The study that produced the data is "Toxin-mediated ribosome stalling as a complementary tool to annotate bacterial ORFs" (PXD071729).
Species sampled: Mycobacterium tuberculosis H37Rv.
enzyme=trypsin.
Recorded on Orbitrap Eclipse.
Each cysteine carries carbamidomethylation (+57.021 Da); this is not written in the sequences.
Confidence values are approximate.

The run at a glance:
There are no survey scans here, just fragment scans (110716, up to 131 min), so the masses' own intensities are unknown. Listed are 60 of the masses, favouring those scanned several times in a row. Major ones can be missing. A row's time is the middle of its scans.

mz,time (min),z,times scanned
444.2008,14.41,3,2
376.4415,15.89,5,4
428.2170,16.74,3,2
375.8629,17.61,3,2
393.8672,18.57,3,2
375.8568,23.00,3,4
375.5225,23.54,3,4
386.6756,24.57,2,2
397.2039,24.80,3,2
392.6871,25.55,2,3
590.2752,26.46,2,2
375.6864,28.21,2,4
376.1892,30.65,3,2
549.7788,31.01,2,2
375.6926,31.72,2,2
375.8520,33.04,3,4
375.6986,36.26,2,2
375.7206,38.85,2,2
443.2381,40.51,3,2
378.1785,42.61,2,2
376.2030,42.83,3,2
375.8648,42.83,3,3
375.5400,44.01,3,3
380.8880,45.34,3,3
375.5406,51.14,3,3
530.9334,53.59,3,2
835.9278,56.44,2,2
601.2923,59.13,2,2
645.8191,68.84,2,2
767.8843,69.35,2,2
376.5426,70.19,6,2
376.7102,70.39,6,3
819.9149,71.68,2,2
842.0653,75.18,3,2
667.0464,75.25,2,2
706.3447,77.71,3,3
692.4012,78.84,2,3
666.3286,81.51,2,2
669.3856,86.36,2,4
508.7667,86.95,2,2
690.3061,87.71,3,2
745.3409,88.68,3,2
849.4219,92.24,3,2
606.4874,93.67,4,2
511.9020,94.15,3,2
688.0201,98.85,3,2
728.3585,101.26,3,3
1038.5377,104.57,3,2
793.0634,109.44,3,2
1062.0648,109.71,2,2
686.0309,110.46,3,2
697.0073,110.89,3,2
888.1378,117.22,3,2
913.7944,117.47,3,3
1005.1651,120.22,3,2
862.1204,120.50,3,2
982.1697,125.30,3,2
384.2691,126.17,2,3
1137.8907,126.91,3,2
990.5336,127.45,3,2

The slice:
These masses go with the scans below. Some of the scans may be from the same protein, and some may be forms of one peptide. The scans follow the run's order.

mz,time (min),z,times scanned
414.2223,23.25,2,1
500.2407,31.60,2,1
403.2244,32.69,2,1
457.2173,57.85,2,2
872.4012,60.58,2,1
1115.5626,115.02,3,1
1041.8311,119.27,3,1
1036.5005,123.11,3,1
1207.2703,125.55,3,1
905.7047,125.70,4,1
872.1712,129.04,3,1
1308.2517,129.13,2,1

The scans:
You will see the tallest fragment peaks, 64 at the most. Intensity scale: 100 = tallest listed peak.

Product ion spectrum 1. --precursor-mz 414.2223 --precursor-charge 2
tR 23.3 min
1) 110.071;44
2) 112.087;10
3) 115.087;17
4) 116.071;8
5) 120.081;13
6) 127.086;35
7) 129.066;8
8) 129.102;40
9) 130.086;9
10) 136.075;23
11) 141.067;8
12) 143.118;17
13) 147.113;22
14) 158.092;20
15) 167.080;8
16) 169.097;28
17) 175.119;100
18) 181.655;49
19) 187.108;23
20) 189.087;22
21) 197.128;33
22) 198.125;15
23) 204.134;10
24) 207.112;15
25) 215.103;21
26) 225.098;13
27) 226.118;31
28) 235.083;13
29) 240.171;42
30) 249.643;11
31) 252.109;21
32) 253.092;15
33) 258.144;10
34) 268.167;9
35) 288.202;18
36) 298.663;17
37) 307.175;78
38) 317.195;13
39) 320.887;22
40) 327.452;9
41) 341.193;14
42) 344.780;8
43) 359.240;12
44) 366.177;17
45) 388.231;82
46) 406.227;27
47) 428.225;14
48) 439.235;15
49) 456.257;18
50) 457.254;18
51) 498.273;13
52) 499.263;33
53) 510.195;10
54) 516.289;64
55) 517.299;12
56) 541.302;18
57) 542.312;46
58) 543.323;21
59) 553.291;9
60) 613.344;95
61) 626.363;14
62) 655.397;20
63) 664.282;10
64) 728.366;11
Labelled peaks:
* 175.119 = y1
* 317.195 = y3
* 388.231 = y4
* 516.289 = y5
* 613.344 = y6
* 307.175 = y6^2
* 728.366 = y7
* 215.103 = b2
* 158.092 = y1-NH3
* 499.263 = y5-NH3
* 298.663 = y6-NH3^2
* 187.108 = a2
* 112.087 = imm R-NH3
Proposed sequence: VDPQAAAR
Chance of being right: 99%
Source protein: D-alanyl-D-alanine carboxypeptidase DacB1 (dacB1, O53380)

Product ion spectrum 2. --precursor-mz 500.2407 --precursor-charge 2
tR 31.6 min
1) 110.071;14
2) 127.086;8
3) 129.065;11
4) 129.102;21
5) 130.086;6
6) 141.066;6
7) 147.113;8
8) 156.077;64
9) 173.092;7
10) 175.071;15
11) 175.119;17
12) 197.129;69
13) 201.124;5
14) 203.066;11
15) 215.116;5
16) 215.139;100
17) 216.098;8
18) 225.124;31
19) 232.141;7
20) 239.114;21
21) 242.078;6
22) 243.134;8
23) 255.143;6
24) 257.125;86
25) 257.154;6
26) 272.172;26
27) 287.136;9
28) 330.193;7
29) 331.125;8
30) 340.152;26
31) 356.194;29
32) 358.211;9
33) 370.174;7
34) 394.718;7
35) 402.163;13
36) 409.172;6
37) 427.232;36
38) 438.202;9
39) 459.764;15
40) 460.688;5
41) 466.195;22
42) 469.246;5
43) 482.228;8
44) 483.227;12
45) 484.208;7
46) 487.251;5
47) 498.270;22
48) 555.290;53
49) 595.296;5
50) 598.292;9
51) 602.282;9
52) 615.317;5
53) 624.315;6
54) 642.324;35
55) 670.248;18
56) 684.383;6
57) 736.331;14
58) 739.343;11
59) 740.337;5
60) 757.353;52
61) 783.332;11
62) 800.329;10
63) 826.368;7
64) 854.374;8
Labelled peaks:
* 156.077 = y1
* 257.125 = y2
* 356.194 = y3
* 427.232 = y4
* 498.270 = y5
* 555.290 = y6
* 642.324 = y7
* 757.353 = y8
* 243.134 = b2
* 239.114 = y2-H2O
* 624.315 = y7-H2O
* 739.343 = y8-H2O
* 370.174 = y8-H2O^2
* 225.124 = b2-H2O
* 340.152 = b3-H2O
* 484.208 = b5-H2O
* 215.139 = a2
* 129.065 = internal GA
* 175.071 = internal DS-CO
* 201.124 = internal VT
* 203.066 = internal DS
* 216.098 = internal SGA
* 287.136 = internal SGAA
* 331.125 = internal DSGA
* 110.071 = imm H
Proposed sequence: ELDSGAAVTH
Chance of being right: 99%
Source protein: 4-hydroxy-2-oxohexanoate aldolase (hsaF, P9WMK5)

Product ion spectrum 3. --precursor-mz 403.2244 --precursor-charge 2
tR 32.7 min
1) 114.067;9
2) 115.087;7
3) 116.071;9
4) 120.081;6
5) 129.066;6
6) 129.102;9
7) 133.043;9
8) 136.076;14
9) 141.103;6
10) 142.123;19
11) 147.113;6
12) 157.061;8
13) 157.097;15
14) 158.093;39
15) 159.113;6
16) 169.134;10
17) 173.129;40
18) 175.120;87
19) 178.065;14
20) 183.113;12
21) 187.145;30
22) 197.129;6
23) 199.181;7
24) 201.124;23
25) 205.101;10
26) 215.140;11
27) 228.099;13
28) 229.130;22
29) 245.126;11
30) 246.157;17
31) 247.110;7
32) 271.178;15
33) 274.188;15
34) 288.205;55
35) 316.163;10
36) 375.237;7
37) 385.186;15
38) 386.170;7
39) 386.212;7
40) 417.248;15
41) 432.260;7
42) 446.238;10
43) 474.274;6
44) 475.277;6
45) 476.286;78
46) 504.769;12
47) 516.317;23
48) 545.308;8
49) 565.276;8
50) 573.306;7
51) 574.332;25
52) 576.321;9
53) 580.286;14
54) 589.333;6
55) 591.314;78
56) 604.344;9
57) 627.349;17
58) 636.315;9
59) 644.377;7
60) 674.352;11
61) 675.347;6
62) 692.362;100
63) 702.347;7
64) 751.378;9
Labelled peaks:
* 175.120 = y1
* 288.205 = y2
* 375.237 = y3
* 476.286 = y4
* 591.314 = y5
* 692.362 = y6
* 215.140 = b2
* 158.093 = y1-NH3
* 271.178 = y2-NH3
* 573.306 = y5-H2O
* 674.352 = y6-H2O
* 197.129 = b2-H2O
* 187.145 = a2
* 173.129 = internal SL-CO
* 183.113 = internal SL-H2O
* 201.124 = internal SL
Proposed sequence: ITDTSLR
Chance of being right: 99%
Source protein: 4-hydroxy-2-oxohexanoate aldolase (hsaF, P9WMK5)

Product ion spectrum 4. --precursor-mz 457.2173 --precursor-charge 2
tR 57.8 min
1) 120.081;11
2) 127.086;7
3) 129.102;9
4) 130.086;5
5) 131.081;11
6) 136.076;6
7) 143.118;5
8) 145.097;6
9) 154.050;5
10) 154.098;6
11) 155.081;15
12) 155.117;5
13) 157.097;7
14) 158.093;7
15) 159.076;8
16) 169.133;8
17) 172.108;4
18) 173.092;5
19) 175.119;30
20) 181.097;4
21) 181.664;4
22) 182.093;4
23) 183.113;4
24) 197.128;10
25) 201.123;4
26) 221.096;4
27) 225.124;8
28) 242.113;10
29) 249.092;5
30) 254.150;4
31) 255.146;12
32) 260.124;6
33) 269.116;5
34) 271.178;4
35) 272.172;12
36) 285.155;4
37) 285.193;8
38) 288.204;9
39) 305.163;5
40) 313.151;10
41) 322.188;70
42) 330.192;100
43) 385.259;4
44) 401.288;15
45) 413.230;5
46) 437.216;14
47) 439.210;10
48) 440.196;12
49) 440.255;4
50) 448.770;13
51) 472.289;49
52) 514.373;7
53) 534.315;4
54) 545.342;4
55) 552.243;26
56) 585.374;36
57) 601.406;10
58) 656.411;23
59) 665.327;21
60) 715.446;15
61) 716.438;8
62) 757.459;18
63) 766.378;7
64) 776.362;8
Labelled peaks: none made
Proposed sequence: unknown

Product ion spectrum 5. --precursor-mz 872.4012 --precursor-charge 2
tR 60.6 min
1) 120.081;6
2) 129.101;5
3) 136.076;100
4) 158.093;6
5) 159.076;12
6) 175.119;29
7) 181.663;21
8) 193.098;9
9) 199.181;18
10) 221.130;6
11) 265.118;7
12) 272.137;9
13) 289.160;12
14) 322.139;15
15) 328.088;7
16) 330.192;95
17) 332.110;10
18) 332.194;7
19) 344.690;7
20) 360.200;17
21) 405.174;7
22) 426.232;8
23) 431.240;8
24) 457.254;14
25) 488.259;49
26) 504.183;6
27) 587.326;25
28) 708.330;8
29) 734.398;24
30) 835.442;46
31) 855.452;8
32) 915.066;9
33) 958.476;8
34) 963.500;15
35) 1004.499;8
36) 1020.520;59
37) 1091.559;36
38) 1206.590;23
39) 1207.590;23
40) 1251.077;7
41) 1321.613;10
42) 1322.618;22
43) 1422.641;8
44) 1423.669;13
Labelled peaks:
* 175.119 = y1
* 289.160 = y2
* 360.200 = y3
* 431.240 = y4
* 488.259 = y5
* 587.326 = y6
* 734.398 = y7
* 835.442 = y8
* 963.500 = y9
* 1020.520 = y10
* 1091.559 = y11
* 1206.590 = y12
* 1321.613 = y13
* 159.076 = b2
* 322.139 = b3
* 158.093 = y1-NH3
* 272.137 = y2-NH3
* 405.174 = b4-H2O
* 265.118 = internal YT
* 332.110 = internal TDD
* 120.081 = imm F
* 136.076 = imm Y
* 1207.590 = y12 M+1
Proposed sequence: TGYTDDAGQTFVGAANR
Chance of being right: 99%
Source protein: D-alanyl-D-alanine carboxypeptidase DacB1 (dacB1, O53380)

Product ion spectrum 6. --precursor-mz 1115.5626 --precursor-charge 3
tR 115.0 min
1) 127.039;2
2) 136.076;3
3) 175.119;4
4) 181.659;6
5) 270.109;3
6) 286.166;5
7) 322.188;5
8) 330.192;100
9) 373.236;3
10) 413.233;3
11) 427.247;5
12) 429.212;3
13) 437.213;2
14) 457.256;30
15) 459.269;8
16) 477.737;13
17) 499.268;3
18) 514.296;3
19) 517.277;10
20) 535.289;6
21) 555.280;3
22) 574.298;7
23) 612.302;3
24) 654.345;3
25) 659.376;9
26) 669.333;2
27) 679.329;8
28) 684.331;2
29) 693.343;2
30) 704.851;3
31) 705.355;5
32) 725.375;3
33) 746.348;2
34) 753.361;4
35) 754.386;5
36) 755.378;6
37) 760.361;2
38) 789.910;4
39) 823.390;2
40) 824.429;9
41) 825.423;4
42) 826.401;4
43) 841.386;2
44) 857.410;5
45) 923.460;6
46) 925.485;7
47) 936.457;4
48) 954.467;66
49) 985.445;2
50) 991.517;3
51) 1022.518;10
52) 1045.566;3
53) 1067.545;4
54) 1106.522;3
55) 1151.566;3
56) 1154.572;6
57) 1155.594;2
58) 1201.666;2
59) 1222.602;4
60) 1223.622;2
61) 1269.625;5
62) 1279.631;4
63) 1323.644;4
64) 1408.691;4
Labelled peaks:
* 175.119 = y1
* 459.269 = y5
* 574.298 = y6
* 760.361 = y8
* 857.410 = y9
* 429.212 = y9^2
* 954.467 = y10
* 477.737 = y10^2
* 1067.545 = y11
* 1154.572 = y12
* 1269.625 = y13
* 612.302 = b7
* 725.375 = b8
* 925.485 = b10
* 1279.631 = b14
* 1408.691 = b15
* 936.457 = y10-H2O
* 270.109 = internal PGD
* 555.280 = internal PGDTAL
Proposed sequence: GLPGDTALVTGPEAEVAAVIDVDSLPPADDVGAGR
Chance of being right: 90%
Source protein: Conserved protein (Rv0811c, I6X9V3)

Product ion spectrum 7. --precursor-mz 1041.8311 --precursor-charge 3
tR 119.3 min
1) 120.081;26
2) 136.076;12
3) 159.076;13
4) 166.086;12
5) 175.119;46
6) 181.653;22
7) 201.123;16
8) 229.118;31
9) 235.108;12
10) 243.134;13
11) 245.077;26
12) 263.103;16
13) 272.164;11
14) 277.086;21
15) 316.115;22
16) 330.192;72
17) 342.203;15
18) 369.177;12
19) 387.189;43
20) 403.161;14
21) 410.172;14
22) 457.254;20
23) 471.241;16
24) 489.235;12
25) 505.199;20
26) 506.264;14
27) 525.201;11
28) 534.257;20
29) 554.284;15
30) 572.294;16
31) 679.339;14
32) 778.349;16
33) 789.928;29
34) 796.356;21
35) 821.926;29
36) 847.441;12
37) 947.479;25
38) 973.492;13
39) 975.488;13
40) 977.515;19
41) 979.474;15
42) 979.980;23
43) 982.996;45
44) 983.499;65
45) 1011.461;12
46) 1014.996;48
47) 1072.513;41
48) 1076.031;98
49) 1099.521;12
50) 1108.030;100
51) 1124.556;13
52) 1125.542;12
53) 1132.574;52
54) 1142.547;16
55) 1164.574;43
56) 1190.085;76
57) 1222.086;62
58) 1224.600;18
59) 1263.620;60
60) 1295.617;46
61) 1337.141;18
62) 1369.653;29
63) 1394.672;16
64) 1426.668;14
Labelled peaks:
* 175.119 = y1
* 821.926 = y14^2
* 979.474 = y17^2
* 1014.996 = y18^2
* 1072.513 = y19^2
* 1108.030 = y20^2
* 1164.574 = y21^2
* 1222.086 = y22^2
* 1295.617 = y23^2
* 1426.668 = y25^2
* 159.076 = b2
* 272.164 = b3
* 387.189 = b4
* 534.257 = b5
* 796.356 = b7
* 1224.600 = y11-CH4SO
* 789.928 = y14-CH4SO^2
* 947.479 = y17-CH4SO^2
* 982.996 = y18-CH4SO^2
* 1076.031 = y20-CH4SO^2
* 1099.521 = y20-NH3^2
* 1132.574 = y21-CH4SO^2
* 1190.085 = y22-CH4SO^2
* 1263.620 = y23-CH4SO^2
* 1394.672 = y25-CH4SO^2
* 369.177 = b4-H2O
* 778.349 = b7-H2O
* 506.264 = a5
* 316.115 = internal AED
* 342.203 = internal LLD
* 410.172 = internal DFF
* 525.201 = internal DFFD
* 120.081 = imm F
* 979.980 = y17^2 M+1
* 983.499 = y18-CH4SO^2 M+1
Proposed sequence: TGIDFFDIADAAEDVVRPAM[Oxidation]PAECLLDR
Chance of being right: 90%
Source protein: 4-hydroxy-2-oxohexanoate aldolase (hsaF, P9WMK5)

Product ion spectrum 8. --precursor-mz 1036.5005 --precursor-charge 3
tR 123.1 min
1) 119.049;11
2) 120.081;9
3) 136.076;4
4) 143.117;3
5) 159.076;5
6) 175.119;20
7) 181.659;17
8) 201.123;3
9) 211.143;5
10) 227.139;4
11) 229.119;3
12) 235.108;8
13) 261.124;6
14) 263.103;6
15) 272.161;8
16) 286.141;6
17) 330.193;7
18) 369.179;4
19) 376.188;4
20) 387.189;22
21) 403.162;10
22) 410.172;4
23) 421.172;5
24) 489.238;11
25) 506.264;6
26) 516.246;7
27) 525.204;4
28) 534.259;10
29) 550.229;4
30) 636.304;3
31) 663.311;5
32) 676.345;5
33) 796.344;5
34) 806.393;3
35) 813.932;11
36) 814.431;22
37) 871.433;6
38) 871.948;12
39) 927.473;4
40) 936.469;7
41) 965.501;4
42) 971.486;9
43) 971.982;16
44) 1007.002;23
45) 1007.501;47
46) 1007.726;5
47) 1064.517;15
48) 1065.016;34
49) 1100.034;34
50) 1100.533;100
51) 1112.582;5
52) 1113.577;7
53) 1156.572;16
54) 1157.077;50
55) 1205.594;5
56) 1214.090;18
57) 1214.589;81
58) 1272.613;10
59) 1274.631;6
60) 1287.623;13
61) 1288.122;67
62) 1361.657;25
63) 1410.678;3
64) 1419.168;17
Against scan 7, the neutral mass is about 15.99 Da lighter. Shared peaks include scan 7's b2, b3, b4, b5 and y1. Moved by the same mass, divided by the ion's charge: scan 7's y14^2 to 813.932, y17^2 to 971.486, y18^2 to 1007.002, y19^2 to 1064.517, y20^2 to 1100.034.
Labelled peaks:
* 175.119 = y1
* 676.345 = y5
* 1272.613 = y11
* 813.932 = y14^2
* 971.486 = y17^2
* 1007.002 = y18^2
* 1064.517 = y19^2
* 1100.034 = y20^2
* 1156.572 = y21^2
* 1214.090 = y22^2
* 1287.623 = y23^2
* 159.076 = b2
* 272.161 = b3
* 387.189 = b4
* 534.259 = b5
* 369.179 = b4-H2O
* 516.246 = b5-H2O
* 663.311 = b6-H2O
* 506.264 = a5
* 286.141 = internal GID
* 376.188 = internal IDF
* 410.172 = internal DFF
* 120.081 = imm F
* 971.982 = y17^2 M+1
* 1007.501 = y18^2 M+1
* 1065.016 = y19^2 M+1
Proposed sequence: TGIDFFDIADAAEDVVRPAMPAECLLDR
Chance of being right: 99%
Source protein: 4-hydroxy-2-oxohexanoate aldolase (hsaF, P9WMK5)

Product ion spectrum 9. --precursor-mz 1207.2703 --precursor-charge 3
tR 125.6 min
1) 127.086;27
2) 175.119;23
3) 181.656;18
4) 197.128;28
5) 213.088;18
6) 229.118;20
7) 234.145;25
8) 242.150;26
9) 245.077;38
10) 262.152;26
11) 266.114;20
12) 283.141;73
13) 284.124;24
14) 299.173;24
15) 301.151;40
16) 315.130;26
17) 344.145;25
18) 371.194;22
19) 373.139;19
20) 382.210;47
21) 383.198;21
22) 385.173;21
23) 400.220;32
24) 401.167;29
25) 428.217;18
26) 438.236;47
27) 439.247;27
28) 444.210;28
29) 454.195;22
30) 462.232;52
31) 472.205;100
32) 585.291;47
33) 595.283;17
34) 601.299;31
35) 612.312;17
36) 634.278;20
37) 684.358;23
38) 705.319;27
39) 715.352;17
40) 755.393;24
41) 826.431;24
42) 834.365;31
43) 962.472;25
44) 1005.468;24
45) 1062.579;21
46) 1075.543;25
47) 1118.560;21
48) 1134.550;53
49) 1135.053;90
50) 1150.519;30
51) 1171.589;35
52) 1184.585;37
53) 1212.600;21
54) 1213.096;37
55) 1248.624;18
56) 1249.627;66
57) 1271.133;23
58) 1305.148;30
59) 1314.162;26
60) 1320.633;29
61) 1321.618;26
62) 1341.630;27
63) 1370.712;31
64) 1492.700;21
Labelled peaks:
* 234.145 = y2
* 438.236 = y4
* 601.299 = y5
* 301.151 = y5^2
* 1150.519 = y11
* 1320.633 = y13
* 1134.550 = y22^2
* 1212.600 = y24^2
* 245.077 = b2
* 344.145 = b3
* 401.167 = b4
* 472.205 = b5
* 585.291 = b6
* 684.358 = b7
* 755.393 = b8
* 826.431 = b9
* 454.195 = b5-H2O
* 444.210 = a5
* 242.150 = internal GAI
* 299.173 = internal AAGV
* 315.130 = internal DAAG
* 371.194 = internal AALD
* 1135.053 = y22^2 M+1
* 1213.096 = y24^2 M+1
Proposed sequence: DEVGAIVAALDAAGVPVIEVTHGDGLGGSSFNYGFSK
Chance of being right: 90%
Source protein: 4-hydroxy-2-oxohexanoate aldolase (hsaF, P9WMK5)

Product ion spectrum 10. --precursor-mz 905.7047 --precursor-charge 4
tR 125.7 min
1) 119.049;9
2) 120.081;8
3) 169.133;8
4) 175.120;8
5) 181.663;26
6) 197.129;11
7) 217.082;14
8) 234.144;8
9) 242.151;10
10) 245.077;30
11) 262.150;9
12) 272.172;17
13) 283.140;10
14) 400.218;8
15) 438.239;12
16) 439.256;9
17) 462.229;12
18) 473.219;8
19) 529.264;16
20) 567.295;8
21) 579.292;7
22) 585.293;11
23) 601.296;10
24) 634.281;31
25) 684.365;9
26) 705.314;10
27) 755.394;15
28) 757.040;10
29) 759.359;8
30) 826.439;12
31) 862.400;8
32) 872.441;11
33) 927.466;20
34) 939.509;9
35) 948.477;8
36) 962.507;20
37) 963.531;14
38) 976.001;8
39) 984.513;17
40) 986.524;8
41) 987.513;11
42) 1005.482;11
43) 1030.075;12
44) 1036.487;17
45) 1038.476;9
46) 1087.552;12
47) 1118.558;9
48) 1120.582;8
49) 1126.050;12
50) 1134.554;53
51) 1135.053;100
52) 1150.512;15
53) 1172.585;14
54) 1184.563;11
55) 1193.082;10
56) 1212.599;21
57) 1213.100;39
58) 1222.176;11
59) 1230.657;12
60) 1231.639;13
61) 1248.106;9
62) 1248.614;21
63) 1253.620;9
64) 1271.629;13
The same neutral mass as scan 9, in a different charge state and at about the same time. The peaks in common include that scan's b8, b9, y2, y4, y5, y11, y22^2 and y24^2.
Labelled peaks:
* 234.144 = y2
* 438.239 = y4
* 601.296 = y5
* 862.400 = y7
* 1036.487 = y9
* 1150.512 = y11
* 1134.554 = y22^2
* 1212.599 = y24^2
* 1248.106 = y25^2
* 245.077 = b2
* 585.293 = b6
* 684.365 = b7
* 755.394 = b8
* 826.439 = b9
* 939.509 = b10
* 1253.620 = b14
* 1126.050 = y22-NH3^2
* 217.082 = a2
* 242.151 = internal GAI
* 439.256 = internal PVIE
* 120.081 = imm F
* 1135.053 = y22^2 M+1
* 1213.100 = y24^2 M+1
* 1248.614 = y25^2 M+1
Proposed sequence: DEVGAIVAALDAAGVPVIEVTHGDGLGGSSFNYGFSK
Chance of being right: 90%
Source protein: 4-hydroxy-2-oxohexanoate aldolase (hsaF, P9WMK5)

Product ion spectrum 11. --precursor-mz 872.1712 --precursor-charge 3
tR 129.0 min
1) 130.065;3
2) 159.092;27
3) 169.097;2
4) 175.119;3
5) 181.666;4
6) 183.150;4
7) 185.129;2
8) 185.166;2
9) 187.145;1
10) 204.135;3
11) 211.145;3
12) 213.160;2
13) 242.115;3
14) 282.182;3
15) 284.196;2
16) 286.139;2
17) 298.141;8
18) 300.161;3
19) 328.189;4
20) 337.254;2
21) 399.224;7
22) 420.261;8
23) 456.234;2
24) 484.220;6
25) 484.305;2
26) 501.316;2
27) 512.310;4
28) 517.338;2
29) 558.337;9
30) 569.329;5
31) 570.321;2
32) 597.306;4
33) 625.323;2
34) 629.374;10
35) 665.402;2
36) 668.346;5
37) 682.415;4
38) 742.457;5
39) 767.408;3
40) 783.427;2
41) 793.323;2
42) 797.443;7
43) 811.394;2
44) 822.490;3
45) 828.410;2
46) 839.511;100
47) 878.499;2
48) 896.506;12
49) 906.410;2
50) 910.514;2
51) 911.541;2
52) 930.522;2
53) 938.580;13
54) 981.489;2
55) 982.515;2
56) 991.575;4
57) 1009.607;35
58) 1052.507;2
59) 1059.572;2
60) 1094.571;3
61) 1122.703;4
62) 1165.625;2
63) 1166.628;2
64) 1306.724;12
Labelled peaks:
* 175.119 = y1
* 501.316 = y5
* 558.337 = y6
* 629.374 = y7
* 742.457 = y8
* 839.511 = y9
* 420.261 = y9^2
* 938.580 = y10
* 1122.703 = y12
* 213.160 = b2
* 328.189 = b3
* 399.224 = b4
* 512.310 = b5
* 569.329 = b6
* 682.415 = b7
* 797.443 = b8
* 896.506 = b9
* 1306.724 = b13
* 822.490 = y9-NH3
* 878.499 = b9-H2O
* 991.575 = b10-H2O
* 185.166 = a2
* 169.097 = internal PA
* 183.150 = internal LP-CO
* 185.129 = internal AL
* 211.145 = internal LP
* 282.182 = internal LPA
* 284.196 = internal LGL
* 286.139 = internal GLD
* 298.141 = internal PAE
* 484.220 = internal PAEW
* 597.306 = internal PAEWL
* 668.346 = internal PAEWLA
* 159.092 = imm W
Proposed sequence: VLDALGLDVLPAEWLAVPLAGGGIVR
Chance of being right: 99%
Source protein: Conserved protein (Rv0811c, I6X9V3)

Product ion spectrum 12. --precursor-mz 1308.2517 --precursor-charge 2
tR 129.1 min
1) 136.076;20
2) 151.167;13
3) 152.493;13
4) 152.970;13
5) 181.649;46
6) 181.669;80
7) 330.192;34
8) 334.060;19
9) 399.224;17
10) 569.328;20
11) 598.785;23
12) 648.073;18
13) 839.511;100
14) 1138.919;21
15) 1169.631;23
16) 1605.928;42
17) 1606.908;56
Labelled peaks:
* 839.511 = y9
* 1605.928 = y16
* 399.224 = b4
* 569.328 = b6
Proposed sequence: VLDALGLDVLPAEWLAVPLAGGGIVR selected as M+1
Chance of being right: 60%
Source protein: Conserved protein (Rv0811c, I6X9V3), if the peptide is right

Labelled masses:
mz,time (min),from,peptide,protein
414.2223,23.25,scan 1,VDPQAAAR,dacB1
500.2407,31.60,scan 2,ELDSGAAVTH,hsaF
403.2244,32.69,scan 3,ITDTSLR,hsaF
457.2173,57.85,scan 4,unknown,-
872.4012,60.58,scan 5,TGYTDDAGQTFVGAANR,dacB1
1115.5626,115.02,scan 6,GLPGDTALVTGPEAEVAAVIDVDSLPPADDVGAGR,Conserved protein (I6X9V3)
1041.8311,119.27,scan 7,TGIDFFDIADAAEDVVRPAM[Oxidation]PAECLLDR,hsaF
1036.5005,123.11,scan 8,TGIDFFDIADAAEDVVRPAMPAECLLDR,hsaF
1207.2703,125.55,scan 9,DEVGAIVAALDAAGVPVIEVTHGDGLGGSSFNYGFSK,hsaF
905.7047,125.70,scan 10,DEVGAIVAALDAAGVPVIEVTHGDGLGGSSFNYGFSK,hsaF
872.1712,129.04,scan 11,VLDALGLDVLPAEWLAVPLAGGGIVR,Conserved protein (I6X9V3)
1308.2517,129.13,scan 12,VLDALGLDVLPAEWLAVPLAGGGIVR selected as M+1 (uncertain),"Conserved protein (I6X9V3), if the peptide is right"

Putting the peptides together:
- Scans 1 and 5: 2 peptides of D-alanyl-D-alanine carboxypeptidase DacB1 (dacB1, O53380). These scans cover residues 283-299 and 361-368 of its 405 residues.
- Scans 2, 3, 7, 8, 9 and 10: 4 peptides of 4-hydroxy-2-oxohexanoate aldolase (hsaF, P9WMK5). These scans cover residues 9-15, 28-64, 251-278 and 337-346 of its 346 residues.
- Scans 6 and 11: 2 peptides of Conserved protein (Rv0811c, I6X9V3). These scans cover residues 143-168 and 323-357 of its 368 residues. Scan 12 may belong here too.